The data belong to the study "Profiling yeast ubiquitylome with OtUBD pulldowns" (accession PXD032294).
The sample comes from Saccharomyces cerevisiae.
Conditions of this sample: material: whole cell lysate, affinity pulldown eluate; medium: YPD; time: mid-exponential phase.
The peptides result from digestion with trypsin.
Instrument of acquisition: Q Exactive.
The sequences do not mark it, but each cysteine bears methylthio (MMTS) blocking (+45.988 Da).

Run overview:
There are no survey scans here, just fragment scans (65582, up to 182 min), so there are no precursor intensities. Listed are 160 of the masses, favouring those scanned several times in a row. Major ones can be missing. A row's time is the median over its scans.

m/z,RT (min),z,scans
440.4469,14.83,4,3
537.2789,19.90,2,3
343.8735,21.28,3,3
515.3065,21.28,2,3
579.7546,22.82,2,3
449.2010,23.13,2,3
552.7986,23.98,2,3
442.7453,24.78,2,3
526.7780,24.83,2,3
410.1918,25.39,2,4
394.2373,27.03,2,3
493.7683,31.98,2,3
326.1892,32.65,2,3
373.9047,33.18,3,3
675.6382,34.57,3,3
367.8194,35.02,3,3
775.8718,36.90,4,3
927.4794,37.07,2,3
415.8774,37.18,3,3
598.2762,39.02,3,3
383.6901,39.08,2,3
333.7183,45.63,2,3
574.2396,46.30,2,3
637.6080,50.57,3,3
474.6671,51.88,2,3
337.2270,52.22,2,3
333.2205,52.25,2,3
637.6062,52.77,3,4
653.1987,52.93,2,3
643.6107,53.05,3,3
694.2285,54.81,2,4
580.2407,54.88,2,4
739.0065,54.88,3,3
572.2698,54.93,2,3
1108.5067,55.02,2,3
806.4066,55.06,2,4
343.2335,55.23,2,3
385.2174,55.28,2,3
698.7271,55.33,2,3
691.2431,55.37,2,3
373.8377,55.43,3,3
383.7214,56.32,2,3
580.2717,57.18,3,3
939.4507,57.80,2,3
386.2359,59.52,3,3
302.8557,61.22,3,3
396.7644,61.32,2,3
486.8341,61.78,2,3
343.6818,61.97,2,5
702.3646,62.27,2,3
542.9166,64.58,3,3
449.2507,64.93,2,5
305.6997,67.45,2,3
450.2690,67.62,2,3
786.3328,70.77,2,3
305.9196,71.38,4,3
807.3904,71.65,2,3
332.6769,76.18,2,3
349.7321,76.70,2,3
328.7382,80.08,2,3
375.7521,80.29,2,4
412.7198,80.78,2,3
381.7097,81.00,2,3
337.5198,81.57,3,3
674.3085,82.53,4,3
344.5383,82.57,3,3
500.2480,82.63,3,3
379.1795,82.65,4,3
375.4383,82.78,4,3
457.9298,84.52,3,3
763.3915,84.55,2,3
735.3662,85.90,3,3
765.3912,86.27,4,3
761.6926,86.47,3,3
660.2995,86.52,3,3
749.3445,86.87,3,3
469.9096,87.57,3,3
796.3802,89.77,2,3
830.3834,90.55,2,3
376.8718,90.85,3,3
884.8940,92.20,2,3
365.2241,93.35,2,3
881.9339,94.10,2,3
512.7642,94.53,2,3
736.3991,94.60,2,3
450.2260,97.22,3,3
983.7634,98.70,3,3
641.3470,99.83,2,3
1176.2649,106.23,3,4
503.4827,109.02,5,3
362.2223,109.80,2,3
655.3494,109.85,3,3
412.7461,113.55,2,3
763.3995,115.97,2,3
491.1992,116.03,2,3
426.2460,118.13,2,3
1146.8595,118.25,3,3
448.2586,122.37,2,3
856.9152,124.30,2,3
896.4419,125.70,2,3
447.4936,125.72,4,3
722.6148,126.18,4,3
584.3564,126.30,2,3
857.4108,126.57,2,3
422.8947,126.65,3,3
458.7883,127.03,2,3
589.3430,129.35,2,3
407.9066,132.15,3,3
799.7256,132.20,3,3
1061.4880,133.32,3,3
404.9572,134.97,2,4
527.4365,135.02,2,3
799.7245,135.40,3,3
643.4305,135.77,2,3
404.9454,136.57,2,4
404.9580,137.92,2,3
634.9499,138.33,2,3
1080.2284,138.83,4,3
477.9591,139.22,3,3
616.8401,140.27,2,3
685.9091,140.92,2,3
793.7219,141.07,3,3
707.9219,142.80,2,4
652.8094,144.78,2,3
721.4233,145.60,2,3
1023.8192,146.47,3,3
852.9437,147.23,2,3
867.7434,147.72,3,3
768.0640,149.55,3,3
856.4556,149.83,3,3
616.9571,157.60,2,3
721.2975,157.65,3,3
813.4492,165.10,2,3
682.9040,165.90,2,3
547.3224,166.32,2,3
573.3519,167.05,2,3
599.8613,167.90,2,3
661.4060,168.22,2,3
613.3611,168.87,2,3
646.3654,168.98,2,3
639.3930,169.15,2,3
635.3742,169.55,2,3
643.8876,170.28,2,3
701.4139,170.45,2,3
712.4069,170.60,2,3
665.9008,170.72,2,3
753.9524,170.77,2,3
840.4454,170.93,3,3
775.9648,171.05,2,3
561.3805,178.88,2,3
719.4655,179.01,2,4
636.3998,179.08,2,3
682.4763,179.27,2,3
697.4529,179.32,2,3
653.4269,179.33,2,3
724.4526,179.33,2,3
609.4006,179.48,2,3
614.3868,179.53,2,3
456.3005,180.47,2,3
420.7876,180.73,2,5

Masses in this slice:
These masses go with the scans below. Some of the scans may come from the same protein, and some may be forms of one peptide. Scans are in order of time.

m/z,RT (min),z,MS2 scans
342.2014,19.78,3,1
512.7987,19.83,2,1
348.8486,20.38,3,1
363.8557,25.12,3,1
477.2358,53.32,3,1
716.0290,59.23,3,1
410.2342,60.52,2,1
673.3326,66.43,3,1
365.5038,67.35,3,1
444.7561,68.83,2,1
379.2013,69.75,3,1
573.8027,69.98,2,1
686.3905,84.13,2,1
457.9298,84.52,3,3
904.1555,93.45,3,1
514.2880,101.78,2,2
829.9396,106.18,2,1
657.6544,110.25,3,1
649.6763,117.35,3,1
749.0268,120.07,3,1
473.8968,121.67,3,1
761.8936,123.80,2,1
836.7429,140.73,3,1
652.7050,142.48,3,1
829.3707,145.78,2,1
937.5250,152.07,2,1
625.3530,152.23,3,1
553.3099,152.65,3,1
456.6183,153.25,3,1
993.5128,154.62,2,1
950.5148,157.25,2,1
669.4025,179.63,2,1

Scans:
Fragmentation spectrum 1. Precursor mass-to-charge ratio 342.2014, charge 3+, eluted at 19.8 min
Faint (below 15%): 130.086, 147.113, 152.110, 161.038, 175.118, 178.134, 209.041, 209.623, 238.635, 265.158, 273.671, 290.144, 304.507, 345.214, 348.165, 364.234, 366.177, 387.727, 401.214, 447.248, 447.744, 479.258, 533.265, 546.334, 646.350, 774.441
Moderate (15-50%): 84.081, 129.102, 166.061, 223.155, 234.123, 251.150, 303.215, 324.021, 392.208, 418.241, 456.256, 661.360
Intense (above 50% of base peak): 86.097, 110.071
Possible identities:
* LHLDKDRK (confidence 0.99)
Protein: Large ribosomal subunit protein uL24B (RPL26B, P53221) (or a close relative)
Ion assignments: imm. L/I (86.097) | imm. H (110.071) | b2 (251.150) | imm. K-NH3 (84.081) | a2 (223.155) | y5 (661.360) | y7^2+ (456.256) | y1-H2O (129.102) | y3 (418.241) | y2 (303.215) | y4 (546.334) | y7^3+ (304.507) | y6^2+ (387.727) | y4^2+ (273.671) | y6 (774.441) | y2^2+ (152.110) | int(HLD) (366.177) | y4-NH3^2+ (265.158) | y7-NH3^2+ (447.744) | y7-H2O^2+ (447.248) | y1 (147.113) | y3^2+ (209.623) | b3 (364.234) | b4 (479.258) | y3-NH3 (401.214) | y1-NH3 (130.086)

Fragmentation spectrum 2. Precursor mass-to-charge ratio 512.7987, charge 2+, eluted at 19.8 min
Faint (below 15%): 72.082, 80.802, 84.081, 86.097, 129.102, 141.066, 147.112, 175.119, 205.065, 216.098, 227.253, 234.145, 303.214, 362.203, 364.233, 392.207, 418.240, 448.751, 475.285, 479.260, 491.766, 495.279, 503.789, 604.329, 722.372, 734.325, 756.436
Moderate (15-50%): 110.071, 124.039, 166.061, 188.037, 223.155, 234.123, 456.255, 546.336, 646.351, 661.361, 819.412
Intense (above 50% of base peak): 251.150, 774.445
The same neutral mass as scan 1, at another charge and at about the same time. Shared peaks include scan 1's b4, y1, y2, y3, y4, y5, y6 and y7^2+.
Possible identities:
* LHLDKDRK (confidence 0.99)
Protein: Large ribosomal subunit protein uL24B (RPL26B, P53221) (or a close relative)
Ion assignments: b2 (251.150) | y6 (774.445) | y7^2+ (456.255) | y5 (661.361) | a2 (223.155) | imm. H (110.071) | y4 (546.336) | b3 (364.233) | y2 (303.214) | y1-H2O (129.102) | y1 (147.112) | imm. L/I (86.097) | imm. K-NH3 (84.081) | y3 (418.240) | b4 (479.260) | y6-H2O (756.436) | prec-H2O^2+ (503.789)

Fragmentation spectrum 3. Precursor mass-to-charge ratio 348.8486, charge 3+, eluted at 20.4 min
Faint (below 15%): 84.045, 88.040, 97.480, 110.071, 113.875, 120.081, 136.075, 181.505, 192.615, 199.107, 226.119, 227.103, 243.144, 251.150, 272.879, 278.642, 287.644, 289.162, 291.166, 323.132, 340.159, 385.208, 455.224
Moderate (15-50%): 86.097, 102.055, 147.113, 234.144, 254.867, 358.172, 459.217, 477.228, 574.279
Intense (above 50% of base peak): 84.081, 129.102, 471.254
Possible identities:
* NKDIPEGGSK (confidence 0.99)
Protein: NAD-specific glutamate dehydrogenase (GDH2, P33327)
Ion assignments: imm. K-NH3 (84.081) | y1-H2O (129.102) | b4 (471.254) | imm. L/I (86.097) | y1 (147.113) | b3 (358.172) | y5-H2O (459.217) | y5 (477.228) | imm. E (102.055) | y6 (574.279) | y2 (234.144) | b2-NH3 (226.119) | b2 (243.144) | y6^2+ (287.644) | b3-H2O (340.159) | int(PE-CO) (199.107) | imm. D (88.040) | int(PE) (227.103) | imm. E-H2O (84.045) | y6-H2O^2+ (278.642) | y3 (291.166)

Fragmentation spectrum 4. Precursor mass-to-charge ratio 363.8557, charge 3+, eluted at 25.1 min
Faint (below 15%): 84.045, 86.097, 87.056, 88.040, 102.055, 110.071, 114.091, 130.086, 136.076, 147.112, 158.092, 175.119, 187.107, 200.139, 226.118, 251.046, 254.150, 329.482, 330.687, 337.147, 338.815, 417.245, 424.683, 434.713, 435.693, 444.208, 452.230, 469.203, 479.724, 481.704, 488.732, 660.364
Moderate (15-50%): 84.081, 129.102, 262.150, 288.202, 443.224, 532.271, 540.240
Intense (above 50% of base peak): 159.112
Possible identities:
* SVENKDEIR (confidence 0.99)
Protein: NAD-specific glutamate dehydrogenase (GDH2, P33327)
Ion assignments: a2 (159.112) | imm. K-NH3 (84.081) | y4 (532.271) | y7-H2O^2+ (443.224) | y2 (288.202) | imm. N (87.056) | b2 (187.107) | y1 (175.119) | y3 (417.245) | imm. L/I (86.097) | imm. D (88.040) | imm. E (102.055) | y5 (660.364) | imm. E-H2O (84.045) | y5^2+ (330.687) | y1-NH3 (158.092) | y7^2+ (452.230)

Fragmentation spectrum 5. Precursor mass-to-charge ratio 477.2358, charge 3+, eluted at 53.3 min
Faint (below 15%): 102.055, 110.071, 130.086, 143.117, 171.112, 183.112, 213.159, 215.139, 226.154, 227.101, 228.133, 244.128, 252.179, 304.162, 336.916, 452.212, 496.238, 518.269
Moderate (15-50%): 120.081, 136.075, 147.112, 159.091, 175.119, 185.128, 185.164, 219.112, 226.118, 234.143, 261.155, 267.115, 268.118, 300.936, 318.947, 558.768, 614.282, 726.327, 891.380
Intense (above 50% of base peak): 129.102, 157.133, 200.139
Possible identities:
* AIEPKDEEAWNK (confidence 0.99)
Protein: D-amino-acid N-acetyltransferase HPA3 (HPA3, P39979)
Ion assignments: a2 (157.133) | y1-H2O (129.102) | y1 (147.112) | b2 (185.128) | y2 (261.155) | y10-H2O^2+ (614.282) | y9^2+ (558.768) | imm. W (159.091) | y7 (891.380) | imm. E (102.055) | y1-NH3 (130.086) | y4 (518.269) | y2-NH3 (244.128)

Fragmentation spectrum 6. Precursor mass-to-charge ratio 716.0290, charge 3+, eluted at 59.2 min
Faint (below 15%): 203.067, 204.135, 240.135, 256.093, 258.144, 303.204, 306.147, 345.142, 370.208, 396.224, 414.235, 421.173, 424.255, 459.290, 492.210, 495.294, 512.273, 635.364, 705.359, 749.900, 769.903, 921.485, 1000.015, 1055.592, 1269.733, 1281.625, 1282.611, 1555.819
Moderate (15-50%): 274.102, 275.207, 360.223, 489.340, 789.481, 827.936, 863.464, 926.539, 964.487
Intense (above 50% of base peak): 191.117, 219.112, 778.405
Possible identities:
* FASDAVGNDTLEHGKDTIKK (confidence 0.99)
Protein: NAD-specific glutamate dehydrogenase (GDH2, P33327)
Ion assignments: a2 (191.117) | b2 (219.112) | y14^2+ (778.405) | int(ASD) (274.102) | y18^2+ (964.487) | y15^2+ (827.936) | y8 (926.539) | y2 (275.207) | y7 (789.481) | y4 (489.340) | y16^2+ (863.464) | y9 (1055.592) | int(ASDA) (345.142) | y11 (1269.733) | y14 (1555.819) | int(SD) (203.067) | b3 (306.147) | y19^2+ (1000.015) | int(ASD-H2O) (256.093) | b4 (421.173) | y13^2+ (749.900) | b5 (492.210) | y14-NH3^2+ (769.903) | y11^2+ (635.364)

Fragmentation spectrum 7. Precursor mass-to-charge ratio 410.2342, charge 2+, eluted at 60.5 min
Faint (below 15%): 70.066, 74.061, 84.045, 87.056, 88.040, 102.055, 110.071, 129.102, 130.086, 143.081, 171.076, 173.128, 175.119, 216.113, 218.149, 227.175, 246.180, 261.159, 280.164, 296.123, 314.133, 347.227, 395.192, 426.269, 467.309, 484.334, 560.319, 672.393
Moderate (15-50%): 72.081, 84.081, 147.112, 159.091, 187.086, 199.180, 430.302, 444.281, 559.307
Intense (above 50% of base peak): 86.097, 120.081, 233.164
Possible identities:
* FIDPTVK (confidence 0.99)
Protein: D-amino-acid N-acetyltransferase HPA3 (HPA3, P39979)
Ion assignments: imm. L/I (86.097) | imm. F (120.081) | a2 (233.164) | y4 (444.281) | imm. V (72.081) | imm. K-NH3 (84.081) | y5 (559.307) | y1 (147.112) | imm. P (70.066) | y1-H2O (129.102) | y1-NH3 (130.086) | y2 (246.180) | imm. T (74.061) | y4-H2O (426.269) | int(DPT-H2O) (296.123) | y6 (672.393) | b2 (261.159) | int(DPT) (314.133) | y3 (347.227) | imm. D (88.040)

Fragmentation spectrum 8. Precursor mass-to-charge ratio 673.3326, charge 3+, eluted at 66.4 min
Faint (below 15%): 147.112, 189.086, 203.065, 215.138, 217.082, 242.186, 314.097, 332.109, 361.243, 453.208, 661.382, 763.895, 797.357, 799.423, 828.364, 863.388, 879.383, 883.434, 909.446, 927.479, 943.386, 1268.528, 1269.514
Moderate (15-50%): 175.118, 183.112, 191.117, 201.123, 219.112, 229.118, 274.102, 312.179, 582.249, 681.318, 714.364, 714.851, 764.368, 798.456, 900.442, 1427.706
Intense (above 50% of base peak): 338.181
Against scan 6, this peptide measures about 128.09 Da lighter. Shared peaks include scan 6's b2. Moved by the same mass: scan 6's y2 to 147.112 (y1 here), y4 to 361.243 (y3 here), y7 to 661.382 (y6 here), y8 to 798.456 (y7 here), y14 to 1427.706 (y13 here).
Possible identities:
* FASDAVGNDTLEHGKDTIK (confidence 0.99)
Protein: NAD-specific glutamate dehydrogenase (GDH2, P33327)
Ion assignments: a2 (191.117) | b2 (219.112) | int(ASD) (274.102) | y13^2+ (714.364) | y17^2+ (900.442) | y13 (1427.706) | y7 (798.456) | y1 (147.112) | y6 (661.382) | y14^2+ (763.895) | y8 (927.479) | y15^2+ (799.423) | y3 (361.243) | y2-H2O (242.186)

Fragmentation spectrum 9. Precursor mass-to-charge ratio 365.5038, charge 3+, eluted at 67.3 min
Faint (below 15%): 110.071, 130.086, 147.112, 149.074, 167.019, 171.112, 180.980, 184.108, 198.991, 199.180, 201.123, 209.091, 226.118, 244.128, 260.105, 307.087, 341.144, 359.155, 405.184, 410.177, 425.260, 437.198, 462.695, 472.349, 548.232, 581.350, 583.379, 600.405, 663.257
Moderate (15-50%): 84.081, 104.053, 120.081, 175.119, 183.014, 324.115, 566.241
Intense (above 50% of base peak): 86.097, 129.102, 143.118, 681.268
Possible identities:
* GLDKDELCR (confidence 0.99)
Protein: NAD-specific glutamate dehydrogenase (GDH2, P33327)
Ion assignments: imm. L/I (86.097) | a2 (143.118) | y5 (681.268) | imm. K-NH3 (84.081) | y2 (324.115) | y4 (566.241) | y1 (175.119) | y3 (437.198) | y6^2+ (405.184) | int(DK) (244.128) | b2 (171.112) | y7^2+ (462.695) | y4-H2O (548.232) | int(DKD) (359.155) | y5-H2O (663.257) | y2-NH3 (307.087)

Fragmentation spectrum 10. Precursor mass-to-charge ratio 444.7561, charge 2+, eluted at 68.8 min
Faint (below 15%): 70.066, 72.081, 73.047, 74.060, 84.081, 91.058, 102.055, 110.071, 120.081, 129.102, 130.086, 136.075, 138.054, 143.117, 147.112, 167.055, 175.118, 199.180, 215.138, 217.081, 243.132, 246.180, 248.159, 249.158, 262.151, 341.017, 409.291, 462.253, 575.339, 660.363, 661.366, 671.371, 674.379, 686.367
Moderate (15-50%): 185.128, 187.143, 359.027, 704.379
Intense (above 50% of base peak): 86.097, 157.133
Possible identities:
* ALELSEVK (confidence 0.99)
Protein: Synaptobrevin homolog YKT6 (YKT6, P36015)
Ion assignments: imm. L/I (86.097) | a2 (157.133) | b2 (185.128) | y6 (704.379) | y5 (575.339) | imm. V (72.081) | y1 (147.112) | y1-H2O (129.102) | y2 (246.180) | imm. K-NH3 (84.081) | int(LE-CO) (215.138) | y4 (462.253) | int(LE) (243.132) | y6-H2O (686.367) | y1-NH3 (130.086) | int(SE) (217.081) | imm. E (102.055)

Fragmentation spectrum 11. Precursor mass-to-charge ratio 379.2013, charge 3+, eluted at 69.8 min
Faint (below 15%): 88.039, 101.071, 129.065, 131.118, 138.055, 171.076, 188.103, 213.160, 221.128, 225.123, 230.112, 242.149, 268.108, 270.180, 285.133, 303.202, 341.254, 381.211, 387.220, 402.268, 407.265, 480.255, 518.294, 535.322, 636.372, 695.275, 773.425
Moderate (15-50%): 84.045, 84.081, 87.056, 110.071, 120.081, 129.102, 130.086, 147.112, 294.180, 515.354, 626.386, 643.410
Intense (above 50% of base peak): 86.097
Possible identities:
* NTFHTQIFK (confidence 0.99)
Protein: NAD-specific glutamate dehydrogenase (GDH2, P33327)
Ion assignments: imm. L/I (86.097) | imm. F (120.081) | y1-H2O (129.102) | y1 (147.112) | imm. K-NH3 (84.081) | y2 (294.180) | imm. H (110.071) | a1 (87.056) | y1-NH3 (130.086) | imm. Q-NH3 (84.045) | y5 (636.372) | int(FH) (285.133) | y3 (407.265) | y4-NH3 (518.294) | y6^2+ (387.220) | a2 (188.103) | y6 (773.425) | int(HTQI) (480.255) | imm. Q (101.071) | int(TQ) (230.112) | y4 (535.322)
Another precursor seems to contribute: IQLVGVK, 2+, precursor 378.75. Ions: b2 (242.149) | y3 (303.202) | y4 (402.268) | y5 (515.354) | y6 (643.410)

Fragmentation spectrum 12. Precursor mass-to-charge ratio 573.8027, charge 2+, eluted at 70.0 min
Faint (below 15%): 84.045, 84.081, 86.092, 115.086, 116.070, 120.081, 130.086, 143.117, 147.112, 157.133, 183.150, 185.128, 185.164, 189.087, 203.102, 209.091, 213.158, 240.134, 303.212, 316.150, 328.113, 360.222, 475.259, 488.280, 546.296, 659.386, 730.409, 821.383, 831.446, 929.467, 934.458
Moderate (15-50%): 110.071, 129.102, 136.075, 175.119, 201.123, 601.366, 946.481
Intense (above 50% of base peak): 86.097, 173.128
Possible identities:
* SLDTEIQNVK (confidence 0.99)
Protein: Protein ZDS2 (ZDS2, P54786)
Ion assignments: a2 (173.128) | imm. L/I (86.097) | y8 (946.481) | b2 (201.123) | y1-H2O (129.102) | y5 (601.366) | y1 (147.112) | imm. K-NH3 (84.081) | y7 (831.446) | y4 (488.280) | y3 (360.222) | b3 (316.150) | y1-NH3 (130.086) | imm. E-H2O (84.045) | y6 (730.409)

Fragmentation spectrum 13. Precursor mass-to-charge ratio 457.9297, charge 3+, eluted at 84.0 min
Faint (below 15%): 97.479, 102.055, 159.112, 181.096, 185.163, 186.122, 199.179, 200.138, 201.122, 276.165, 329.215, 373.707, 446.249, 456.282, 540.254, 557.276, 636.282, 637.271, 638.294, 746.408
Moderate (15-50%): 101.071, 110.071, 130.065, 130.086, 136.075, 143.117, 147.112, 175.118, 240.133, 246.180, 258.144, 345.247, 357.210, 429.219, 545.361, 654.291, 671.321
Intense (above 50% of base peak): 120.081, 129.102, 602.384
Possible identities:
* KNWQNVGSLVVK (confidence 0.99)
Protein: Large ribosomal subunit protein uL1A (RPL1A, P0CX43)
Ion assignments: y6 (602.384) | y1-H2O (129.102) | y1 (147.112) | y2 (246.180) | b5-NH3 (654.291) | int(GSL-H2O) (240.133) | int(GSL) (258.144) | y3 (345.247) | b5 (671.321) | y1-NH3 (130.086) | imm. Q (101.071) | int(VGSL) (357.210) | y5 (545.361) | b3 (429.219) | int(SL) (201.122) | b4 (557.276) | b4-NH3 (540.254)

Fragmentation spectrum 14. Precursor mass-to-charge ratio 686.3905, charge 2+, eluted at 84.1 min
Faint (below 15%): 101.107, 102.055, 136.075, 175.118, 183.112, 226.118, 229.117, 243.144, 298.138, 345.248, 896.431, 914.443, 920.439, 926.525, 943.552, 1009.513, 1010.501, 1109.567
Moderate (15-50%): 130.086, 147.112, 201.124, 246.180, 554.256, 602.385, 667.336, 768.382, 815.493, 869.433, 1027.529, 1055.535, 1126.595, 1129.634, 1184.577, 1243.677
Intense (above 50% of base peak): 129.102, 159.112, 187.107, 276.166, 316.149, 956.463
Same neutral mass as scan 13, at another charge and at about the same time. Recurring here: that scan's y1, y2, y3 and y6.
Possible identities:
* KNWQNVGSLVVK (confidence 0.99)
Protein: Large ribosomal subunit protein uL1A (RPL1A, P0CX43)
Ion assignments: y1-H2O (129.102) | y1 (147.112) | y2 (246.180) | y10 (1129.634) | b9 (1027.529) | y8 (815.493) | b10 (1126.595) | y6 (602.385) | y11 (1243.677) | y1-NH3 (130.086) | b8 (914.443) | y9-NH3 (926.525) | b2-NH3 (226.118) | y3 (345.248) | y9 (943.552) | b8-H2O (896.431) | b2 (243.144) | b9-NH3 (1010.501) | b10-NH3 (1109.567) | b9-H2O (1009.513) | a1 (101.107)

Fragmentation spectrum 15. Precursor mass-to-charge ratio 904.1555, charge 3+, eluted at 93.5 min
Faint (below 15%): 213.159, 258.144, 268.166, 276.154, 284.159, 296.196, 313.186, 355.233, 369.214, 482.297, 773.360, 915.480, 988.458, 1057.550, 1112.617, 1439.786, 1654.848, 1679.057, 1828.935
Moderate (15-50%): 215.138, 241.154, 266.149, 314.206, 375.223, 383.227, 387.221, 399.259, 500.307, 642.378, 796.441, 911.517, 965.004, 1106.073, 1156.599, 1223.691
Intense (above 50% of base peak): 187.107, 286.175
Possible identities:
* SVVITPSVVSSSESQPSKPTAPAVVEK (confidence 0.90)
Protein: Protein ZDS2 (ZDS2, P54786)
Ion assignments: b3 (286.175) | b2 (187.107) | y22^2+ (1106.073) | y9 (911.517) | y12 (1223.691) | y6 (642.378) | y23^2+ (1156.599) | b4 (399.259) | int(PSVV) (383.227) | int(IT) (215.138) | int(VIT) (314.206) | int(PSV-H2O) (266.149) | b5 (500.307) | y3 (375.223) | int(PSV) (284.159) | int(PSK) (313.186) | b5-H2O (482.297) | int(VI) (213.159) | y18 (1828.935) | y16 (1654.848) | y21^2+ (1057.550) | b3-H2O (268.166) | y2 (276.154) | y2-H2O (258.144) | int(VIT-H2O) (296.196)

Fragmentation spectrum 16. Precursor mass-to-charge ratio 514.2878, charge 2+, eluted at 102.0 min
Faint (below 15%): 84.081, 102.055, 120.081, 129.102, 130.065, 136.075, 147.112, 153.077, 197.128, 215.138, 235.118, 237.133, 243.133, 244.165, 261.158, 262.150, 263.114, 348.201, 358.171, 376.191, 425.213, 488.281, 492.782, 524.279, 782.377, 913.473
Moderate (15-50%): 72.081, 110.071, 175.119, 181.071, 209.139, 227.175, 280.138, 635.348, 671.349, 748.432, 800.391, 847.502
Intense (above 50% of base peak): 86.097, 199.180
Possible identities:
* LIEFVYSR as its M+1 isotope (confidence 0.99)
Protein: D-amino-acid N-acetyltransferase HPA3 (HPA3, P39979)
Ion assignments: imm. L/I (86.097) | a2 (199.180) | y6 (800.391) | y5 (671.349) | y1 (175.119) | imm. V (72.081) | b2 (227.175) | imm. F (120.081) | y3 (425.213) | y4 (524.279) | imm. Y (136.075) | y7 (913.473) | y6-H2O (782.377) | imm. E (102.055) | y2 (262.150) | int(IE-CO) (215.138) | int(IE) (243.133)

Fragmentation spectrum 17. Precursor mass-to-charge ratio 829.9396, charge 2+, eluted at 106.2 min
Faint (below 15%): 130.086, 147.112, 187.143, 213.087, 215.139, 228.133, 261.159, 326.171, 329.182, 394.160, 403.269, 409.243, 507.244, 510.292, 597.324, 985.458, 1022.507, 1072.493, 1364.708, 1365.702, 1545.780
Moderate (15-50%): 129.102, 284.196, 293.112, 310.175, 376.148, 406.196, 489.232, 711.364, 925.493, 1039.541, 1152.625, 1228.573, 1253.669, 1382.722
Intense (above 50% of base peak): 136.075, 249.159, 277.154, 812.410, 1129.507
Possible identities:
* IYETLNLTNSTVYK (confidence 0.90)
Protein: NAD-specific glutamate dehydrogenase (GDH2, P33327)
Ion assignments: a2 (249.159) | imm. Y (136.075) | b2 (277.154) | y7 (812.410) | y9 (1039.541) | y8 (925.493) | y11 (1253.669) | y12 (1382.722) | y6 (711.364) | b4-H2O (489.232) | y10 (1152.625) | y2 (310.175) | int(YE) (293.112) | b3 (406.196) | int(YET-H2O) (376.148) | y1-H2O (129.102) | int(YET) (394.160) | b4 (507.244) | y5 (597.324) | y1 (147.112) | int(TL) (215.139) | y9-NH3 (1022.507) | y1-NH3 (130.086) | y12-H2O 13C (1365.702) | y12-H2O (1364.708) | y13 (1545.780) | y4 (510.292) | int(TL-CO) (187.143) | int(LN) (228.133) | int(TLN) (329.182) | y3 (409.243)

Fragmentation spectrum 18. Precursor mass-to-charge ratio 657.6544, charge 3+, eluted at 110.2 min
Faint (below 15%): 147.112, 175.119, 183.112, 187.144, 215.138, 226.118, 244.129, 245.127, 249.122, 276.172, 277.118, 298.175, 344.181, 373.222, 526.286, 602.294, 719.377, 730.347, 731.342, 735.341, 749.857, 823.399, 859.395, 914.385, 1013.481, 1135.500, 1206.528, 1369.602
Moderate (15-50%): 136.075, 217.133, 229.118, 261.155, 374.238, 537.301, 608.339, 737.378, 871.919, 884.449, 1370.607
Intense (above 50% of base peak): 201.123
Possible identities:
* VEPFKNDQEFEAYLNK (confidence 0.99)
Protein: NAD-specific glutamate dehydrogenase (GDH2, P33327)
Ion assignments: a2 (201.123) | y2 (261.155) | b2 (229.118) | imm. Y (136.075) | y5 (608.339) | y6 (737.378) | y3 (374.238) | y7 (884.449) | y4 (537.301) | int(PF-CO) (217.133) | y11 (1370.607) | y14^2+ (871.919) | int(PFKND) (602.294) | int(PF) (245.127) | y1 (147.112) | y8 (1013.481) | y13^2+ (823.399) | int(FK) (276.172) | int(PFKNDQ) (730.347) | int(EF) (277.118) | int(PFK) (373.222) | y12^2+ (749.857) | y6-H2O (719.377) | a3 (298.175) | y2-NH3 (244.129) | int(EF-CO) (249.122)

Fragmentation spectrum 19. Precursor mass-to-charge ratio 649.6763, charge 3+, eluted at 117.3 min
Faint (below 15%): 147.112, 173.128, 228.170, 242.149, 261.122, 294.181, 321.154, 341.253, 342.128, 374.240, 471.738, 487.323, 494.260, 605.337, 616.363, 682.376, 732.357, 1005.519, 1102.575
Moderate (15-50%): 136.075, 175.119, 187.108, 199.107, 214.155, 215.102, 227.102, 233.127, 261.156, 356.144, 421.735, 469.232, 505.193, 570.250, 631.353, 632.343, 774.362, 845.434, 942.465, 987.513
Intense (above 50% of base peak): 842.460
Possible identities:
* VKIPEDYPYPEEILNK (confidence 0.99)
Protein: Probable kynurenine--oxoglutarate transaminase BNA3 (BNA3, P47039)
Ion assignments: y7 (842.460) | imm. Y (136.075) | b7 (845.434) | int(PEE) (356.144) | y8-H2O (987.513) | int(YP-CO) (233.127) | int(PEEI) (469.232) | y7^2+ (421.735) | int(PE) (227.102) | int(PEDY) (505.193) | int(PE-CO) (199.107) | y2 (261.156) | y9 (1102.575) | y8-H2O^2+ (494.260) | int(PED) (342.128) | y3 (374.240) | b3 (341.253) | b2 (228.170) | int(YP) (261.122) | y1 (147.112) | y4 (487.323) | y5 (616.363) | y8 (1005.519) | b6 (682.376)

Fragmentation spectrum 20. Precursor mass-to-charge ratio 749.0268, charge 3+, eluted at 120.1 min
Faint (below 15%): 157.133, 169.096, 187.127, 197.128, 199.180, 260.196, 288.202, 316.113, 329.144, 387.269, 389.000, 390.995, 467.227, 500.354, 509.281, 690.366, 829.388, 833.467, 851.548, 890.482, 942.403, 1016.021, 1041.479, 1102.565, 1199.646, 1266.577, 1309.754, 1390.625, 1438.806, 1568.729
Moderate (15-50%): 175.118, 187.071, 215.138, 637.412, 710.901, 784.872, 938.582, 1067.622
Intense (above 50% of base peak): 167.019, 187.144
Possible identities:
* ADELGTPAVYWVTDHYNHR as its M+1 isotope (confidence 0.90)
Protein: D-amino-acid N-acetyltransferase HPA3 (HPA3, P39979)
Ion assignments: y1 (175.118) | b2 (187.071) | b3 (316.113) | y8 (1041.479) | y13^2+ (829.388) | y10 (1390.625) | y7 (942.403)

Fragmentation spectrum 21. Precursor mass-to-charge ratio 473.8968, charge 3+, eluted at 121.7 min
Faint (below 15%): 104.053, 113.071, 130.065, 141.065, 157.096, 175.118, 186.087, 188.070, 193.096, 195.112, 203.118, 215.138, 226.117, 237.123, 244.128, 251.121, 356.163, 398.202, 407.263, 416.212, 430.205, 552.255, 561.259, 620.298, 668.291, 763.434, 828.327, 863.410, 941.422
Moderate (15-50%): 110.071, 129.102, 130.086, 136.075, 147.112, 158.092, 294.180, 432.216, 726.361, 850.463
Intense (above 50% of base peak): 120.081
Possible identities:
* NALEEHGCILFK (confidence 0.99)
Protein: NAD-specific glutamate dehydrogenase (GDH2, P33327)
Ion assignments: imm. F (120.081) | y1-H2O (129.102) | y1 (147.112) | y2 (294.180) | a2 (158.092) | y1-NH3 (130.086) | imm. H (110.071) | y6 (726.361) | y7^2+ (432.216) | y9-H2O^2+ (552.255) | b2 (186.087) | y7 (863.410) | y3 (407.263) | y9^2+ (561.259)

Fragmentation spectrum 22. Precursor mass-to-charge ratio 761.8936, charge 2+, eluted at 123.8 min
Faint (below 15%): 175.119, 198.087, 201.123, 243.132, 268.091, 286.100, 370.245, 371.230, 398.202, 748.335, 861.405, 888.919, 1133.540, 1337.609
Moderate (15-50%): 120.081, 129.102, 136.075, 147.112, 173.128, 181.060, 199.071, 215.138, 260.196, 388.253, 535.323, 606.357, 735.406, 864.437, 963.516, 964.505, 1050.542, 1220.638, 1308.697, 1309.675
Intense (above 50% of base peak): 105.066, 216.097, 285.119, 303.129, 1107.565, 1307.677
Possible identities:
* SQSLGSVEEAFQLK (confidence 0.99)
Protein: AP-1 accessory protein LAA1 (LAA1, P39526)
Ion assignments: y10 (1107.565) | b2 (216.097) | b3-H2O (285.119) | y12 (1307.677) | b3 (303.129) | imm. F (120.081) | y1-H2O (129.102) | y7 (864.437) | int(SL-CO) (173.128) | y5 (606.357) | y6 (735.406) | y4 (535.323) | y8 (963.516) | y9 (1050.542) | y11 (1220.638) | b2-NH3 (199.071) | y3 (388.253) | y1 (147.112) | y2 (260.196) | b4-H2O (398.202) | y3-NH3 (371.230) | b3-NH3 (286.100) | b2-H2O (198.087) | y3-H2O (370.245) | int(SL) (201.123)

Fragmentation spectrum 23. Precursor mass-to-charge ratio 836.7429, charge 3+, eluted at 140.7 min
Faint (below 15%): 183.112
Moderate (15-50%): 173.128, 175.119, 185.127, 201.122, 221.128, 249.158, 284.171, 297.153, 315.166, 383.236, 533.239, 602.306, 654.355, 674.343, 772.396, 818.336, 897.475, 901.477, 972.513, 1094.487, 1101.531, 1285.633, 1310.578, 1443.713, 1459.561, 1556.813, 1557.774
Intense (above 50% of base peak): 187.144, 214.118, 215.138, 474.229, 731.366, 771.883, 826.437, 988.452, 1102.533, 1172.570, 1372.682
Possible identities:
* GGVTSSSM(ox)EVLASLALNDNDFVHK as its M+1 isotope (confidence 0.90)
Protein: NAD-specific glutamate dehydrogenase (GDH2, P33327)
Ion assignments: y8 (988.452) | y10 (1172.570) | y12 (1372.682) | y9 13C (1102.533) | b3 (214.118) | y2 (284.171) | y9 (1101.531) | b4 (315.166) | y14 (1556.813) | y11 (1285.633) | y13 (1443.713) | b4-H2O (297.153) | y3 (383.236)

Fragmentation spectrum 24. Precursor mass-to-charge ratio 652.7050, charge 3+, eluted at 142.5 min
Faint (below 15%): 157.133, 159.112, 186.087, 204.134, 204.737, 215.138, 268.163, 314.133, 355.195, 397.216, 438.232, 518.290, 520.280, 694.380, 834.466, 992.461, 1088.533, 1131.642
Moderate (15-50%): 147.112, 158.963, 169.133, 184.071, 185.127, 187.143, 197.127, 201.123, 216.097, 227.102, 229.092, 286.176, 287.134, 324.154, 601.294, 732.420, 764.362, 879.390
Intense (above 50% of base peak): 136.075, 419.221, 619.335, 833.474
Possible identities:
* IATLSPEIGQLTLTVGSAGK (confidence 0.99)
Protein: Probable kynurenine--oxoglutarate transaminase BNA3 (BNA3, P47039)
Ion assignments: y9 (833.474) | y7 (619.335) | y5 (419.221) | int(GSA) (216.097) | y1 (147.112) | y8 (732.420) | b3 (286.176) | b2 (185.127) | a2 (157.133) | b7-H2O (694.380) | y6 (518.290) | y2 (204.134) | y12 (1131.642) | int(SPE) (314.133) | b3-H2O (268.163)

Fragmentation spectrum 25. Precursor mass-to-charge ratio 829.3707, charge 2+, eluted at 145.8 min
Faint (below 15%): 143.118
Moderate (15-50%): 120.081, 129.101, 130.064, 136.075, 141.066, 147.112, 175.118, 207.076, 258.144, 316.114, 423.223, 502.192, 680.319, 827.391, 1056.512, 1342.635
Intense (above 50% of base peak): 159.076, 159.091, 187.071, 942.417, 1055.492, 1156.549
Possible identities:
* GEEWTIDFEQFEK (confidence 0.99)
Protein: Probable kynurenine--oxoglutarate transaminase BNA3 (BNA3, P47039)
Ion assignments: b2 (187.071) | y9 (1156.549) | y7 (942.417) | y8 (1055.492) | imm. W (159.091) | a2 (159.076) | y1-H2O (129.101) | b3 (316.114) | imm. F (120.081) | y2-H2O (258.144) | y1 (147.112) | y3 (423.223) | y10 (1342.635) | y5 (680.319) | y6 (827.391) | b4 (502.192)

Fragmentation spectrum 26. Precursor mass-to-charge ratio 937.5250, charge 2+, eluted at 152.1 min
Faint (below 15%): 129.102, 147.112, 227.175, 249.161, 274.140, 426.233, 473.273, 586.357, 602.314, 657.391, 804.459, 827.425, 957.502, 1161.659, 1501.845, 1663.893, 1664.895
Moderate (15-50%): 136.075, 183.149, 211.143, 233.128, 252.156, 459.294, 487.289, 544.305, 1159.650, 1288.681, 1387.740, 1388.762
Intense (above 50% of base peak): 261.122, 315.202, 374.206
Possible identities:
* IPYIVEGANLFITQPAK (confidence 0.99)
Protein: NAD-specific glutamate dehydrogenase (GDH2, P33327)
Ion assignments: b3 (374.206) | int(PY) (261.122) | y3 (315.202) | y12 (1288.681) | b2 (211.143) | y13 (1387.740) | imm. Y (136.075) | y11 (1159.650) | b4 (487.289) | y5 (544.305) | int(PY-CO) (233.128) | a4 (459.294) | a2 (183.149) | y15 13C (1664.895) | y6 (657.391) | y1 (147.112) | b5 (586.357) | int(PYIVE) (602.314) | y4-NH3 (426.233) | y7 (804.459) | y15 (1663.893) | b9 (957.502) | int(PYIV) (473.273) | y1-H2O (129.102)

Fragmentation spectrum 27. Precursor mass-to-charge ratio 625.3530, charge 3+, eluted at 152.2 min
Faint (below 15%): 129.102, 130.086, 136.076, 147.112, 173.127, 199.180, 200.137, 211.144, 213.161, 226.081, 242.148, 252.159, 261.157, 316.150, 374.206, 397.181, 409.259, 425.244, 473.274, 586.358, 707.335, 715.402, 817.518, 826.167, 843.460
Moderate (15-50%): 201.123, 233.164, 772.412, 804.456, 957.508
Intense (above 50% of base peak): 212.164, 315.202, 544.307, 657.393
The same neutral mass as scan 26, in a different charge state and at about the same time. The peaks in common include scan 26's b3, b5, b9, y1, y3, y5, y6 and y7.
Possible identities:
* IPYIVEGANLFITQPAK (confidence 0.99)
Protein: NAD-specific glutamate dehydrogenase (GDH2, P33327)
Ion assignments: y3 (315.202) | y6 (657.393) | y5 (544.307) | y7 (804.456) | int(LF-CO) (233.164) | b9 (957.508) | y2-NH3 (201.123) | b7 (772.412) | b2 (211.144) | b3 (374.206) | imm. Y (136.076) | y1-H2O (129.102) | b8 (843.460) | y1 (147.112) | int(LF) (261.157) | y1-NH3 (130.086) | b6 (715.402) | b5 (586.358) | int(IV) (213.161) | y2-H2O (200.137) | int(PYIV) (473.274)

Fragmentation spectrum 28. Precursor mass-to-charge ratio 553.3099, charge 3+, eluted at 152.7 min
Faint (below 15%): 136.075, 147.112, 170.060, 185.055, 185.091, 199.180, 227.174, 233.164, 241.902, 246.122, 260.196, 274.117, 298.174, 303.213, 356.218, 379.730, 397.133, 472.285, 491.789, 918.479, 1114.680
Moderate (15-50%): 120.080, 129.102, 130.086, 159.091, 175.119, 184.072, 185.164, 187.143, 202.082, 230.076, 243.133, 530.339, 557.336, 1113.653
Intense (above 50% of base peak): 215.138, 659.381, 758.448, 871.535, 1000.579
Possible identities:
* NDTTLLEIVENLKR (confidence 0.99)
Protein: NAD-specific glutamate dehydrogenase (GDH2, P33327)
Ion assignments: y5 (659.381) | y6 (758.448) | y8 (1000.579) | y7 (871.535) | int(TL) (215.138) | y9 (1113.653) | int(LE) (243.133) | int(TL-CO) (187.143) | b2 (230.076) | y4 (530.339) | y1 (175.119) | a2 (202.082) | y9^2+ (557.336) | int(LL) (227.174) | int(LL-CO) (199.180) | int(LLE) (356.218) | y2 (303.213) | y8-H2O^2+ (491.789) | y6^2+ (379.730)

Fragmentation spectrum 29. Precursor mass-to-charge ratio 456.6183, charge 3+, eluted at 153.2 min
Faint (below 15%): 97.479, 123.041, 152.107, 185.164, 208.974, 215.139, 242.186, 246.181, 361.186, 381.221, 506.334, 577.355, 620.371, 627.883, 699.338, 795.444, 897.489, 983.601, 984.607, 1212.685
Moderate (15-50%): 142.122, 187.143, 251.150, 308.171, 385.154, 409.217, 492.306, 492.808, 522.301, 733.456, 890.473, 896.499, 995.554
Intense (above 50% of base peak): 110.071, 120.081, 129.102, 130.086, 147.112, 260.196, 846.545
Possible identities:
* LTGLHILNFVLK (confidence 0.99)
Protein: AP-1 accessory protein LAA1 (LAA1, P39526)
Ion assignments: imm. H (110.071) | y1 (147.112) | imm. F (120.081) | y1-H2O (129.102) | y2 (260.196) | y7 (846.545) | y1-NH3 (130.086) | y6 (733.456) | a2 (187.143) | int(TGLH) (409.217) | int(GLH) (308.171) | int(LH) (251.150) | b5 (522.301) | y8^2+ (492.306) | y11^2+ (627.883) | y4 (506.334) | y5 (620.371) | y10^2+ (577.355) | int(NFV) (361.186) | y8 13C (984.607) | y8 (983.601) | b2 (215.139) | y2-H2O (242.186)

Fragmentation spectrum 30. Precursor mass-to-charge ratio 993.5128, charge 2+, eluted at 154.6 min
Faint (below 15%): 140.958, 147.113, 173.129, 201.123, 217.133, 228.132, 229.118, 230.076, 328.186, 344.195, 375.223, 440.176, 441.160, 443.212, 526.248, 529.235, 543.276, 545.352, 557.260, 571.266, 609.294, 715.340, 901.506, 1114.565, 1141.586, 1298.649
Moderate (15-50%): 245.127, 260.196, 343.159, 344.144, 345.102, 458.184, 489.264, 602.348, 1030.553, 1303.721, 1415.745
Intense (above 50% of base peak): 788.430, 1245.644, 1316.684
Possible identities:
* LNDDLVASQELWLNDLK (confidence 0.99)
Protein: NAD-specific glutamate dehydrogenase (GDH2, P33327)
Ion assignments: y11 (1316.684) | y6 (788.430) | y10 (1245.644) | b4 (458.184) | y12 (1415.745) | y5 (602.348) | y4 (489.264) | int(NDD) (345.102) | b3 (343.159) | y2 (260.196) | int(DDL) (344.144) | y8 (1030.553) | b4-NH3 (441.160) | int(ND) (230.076) | y7 (901.506) | a5 (543.276) | b2 (228.132) | b5 (571.266) | int(DL) (229.118) | y3 (375.223) | y11-H2O (1298.649) | int(DL-CO) (201.123) | int(DDLV) (443.212) | b4-H2O (440.176) | int(DLV) (328.186) | int(WLND) (529.235) | y9-NH3 (1141.586) | y1 (147.113)

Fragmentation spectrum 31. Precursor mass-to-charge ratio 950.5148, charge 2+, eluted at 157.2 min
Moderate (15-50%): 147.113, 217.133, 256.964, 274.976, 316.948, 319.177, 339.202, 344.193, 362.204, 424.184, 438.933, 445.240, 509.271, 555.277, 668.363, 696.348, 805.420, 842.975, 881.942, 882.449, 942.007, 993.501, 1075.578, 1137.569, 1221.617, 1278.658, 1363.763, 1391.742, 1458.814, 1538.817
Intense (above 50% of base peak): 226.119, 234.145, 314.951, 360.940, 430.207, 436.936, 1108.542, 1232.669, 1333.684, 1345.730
Possible identities:
* ESPQLISNIIHSLYASK (confidence 0.90)
Protein: NAD-specific glutamate dehydrogenase (GDH2, P33327)
Ion assignments: b11 (1232.669) | y2 (234.145) | int(PQL) (339.202) | b5 (555.277) | b4-H2O (424.184) | prec-NH3^2+ (942.007) | b6 (668.363) | y7 (805.420) | y1 (147.113)

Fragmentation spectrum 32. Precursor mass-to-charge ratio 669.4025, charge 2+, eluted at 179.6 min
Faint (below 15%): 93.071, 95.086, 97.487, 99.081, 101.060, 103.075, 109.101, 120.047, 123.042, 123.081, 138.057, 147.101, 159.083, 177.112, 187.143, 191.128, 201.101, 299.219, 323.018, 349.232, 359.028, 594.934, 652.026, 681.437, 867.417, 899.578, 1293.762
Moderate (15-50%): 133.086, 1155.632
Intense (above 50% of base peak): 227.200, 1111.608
Possible identities: not identified

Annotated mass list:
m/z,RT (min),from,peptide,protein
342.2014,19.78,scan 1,LHLDKDRK,RPL26B (or a close relative)
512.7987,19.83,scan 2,LHLDKDRK,RPL26B (or a close relative)
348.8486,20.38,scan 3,NKDIPEGGSK,GDH2
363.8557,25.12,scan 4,SVENKDEIR,GDH2
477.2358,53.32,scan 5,AIEPKDEEAWNK,HPA3
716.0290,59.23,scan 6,FASDAVGNDTLEHGKDTIKK,GDH2
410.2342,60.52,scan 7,FIDPTVK,HPA3
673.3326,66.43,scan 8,FASDAVGNDTLEHGKDTIK,GDH2
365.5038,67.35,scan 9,GLDKDELCR,GDH2
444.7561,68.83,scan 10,ALELSEVK,YKT6
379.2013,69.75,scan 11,NTFHTQIFK,GDH2
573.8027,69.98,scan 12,SLDTEIQNVK,ZDS2
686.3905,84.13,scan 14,KNWQNVGSLVVK,RPL1A
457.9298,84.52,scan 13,KNWQNVGSLVVK,RPL1A
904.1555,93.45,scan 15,SVVITPSVVSSSESQPSKPTAPAVVEK,ZDS2
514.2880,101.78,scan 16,LIEFVYSR as its M+1 isotope,HPA3
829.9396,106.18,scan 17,IYETLNLTNSTVYK,GDH2
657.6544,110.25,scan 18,VEPFKNDQEFEAYLNK,GDH2
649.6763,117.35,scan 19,VKIPEDYPYPEEILNK,BNA3
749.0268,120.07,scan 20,ADELGTPAVYWVTDHYNHR as its M+1 isotope,HPA3
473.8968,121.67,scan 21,NALEEHGCILFK,GDH2
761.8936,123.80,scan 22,SQSLGSVEEAFQLK,LAA1
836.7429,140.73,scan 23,GGVTSSSM(ox)EVLASLALNDNDFVHK as its M+1 isotope,GDH2
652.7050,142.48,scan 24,IATLSPEIGQLTLTVGSAGK,BNA3
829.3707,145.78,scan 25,GEEWTIDFEQFEK,BNA3
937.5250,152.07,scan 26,IPYIVEGANLFITQPAK,GDH2
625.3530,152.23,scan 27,IPYIVEGANLFITQPAK,GDH2
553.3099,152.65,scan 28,NDTTLLEIVENLKR,GDH2
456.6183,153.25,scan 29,LTGLHILNFVLK,LAA1
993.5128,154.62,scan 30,LNDDLVASQELWLNDLK,GDH2
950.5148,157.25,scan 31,ESPQLISNIIHSLYASK,GDH2
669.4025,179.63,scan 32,unlabelled,-

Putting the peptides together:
- Scans 3, 4, 6, 8, 9, 11, 17, 18, 21, 23, 26, 27, 28, 30 and 31: 14 peptides of NAD-specific glutamate dehydrogenase (GDH2, P33327). These scans cover residues 81-97, 148-167, 280-288, 421-434, 489-504, 617-626, 735-748, 787-795, 841-849, 885-913, 920-943 and 1003-1019 of its 1092 residues.
- Scans 5, 7, 16 and 20: 4 peptides of D-amino-acid N-acetyltransferase HPA3 (HPA3, P39979). These scans cover residues 18-29, 54-60 and 113-139 of its 161 residues.
- Scans 12 and 15: 2 peptides of Protein ZDS2 (ZDS2, P54786). These scans cover residues 58-67 and 610-636 of its 942 residues.
- Scans 19, 24 and 25: 3 peptides of Probable kynurenine--oxoglutarate transaminase BNA3 (BNA3, P47039). These scans cover residues 181-193, 252-271 and 367-382 of its 444 residues.
- Scans 22 and 29: 2 peptides of AP-1 accessory protein LAA1 (LAA1, P39526). These scans cover residues 1377-1388 and 1998-2011 of its 2014 residues.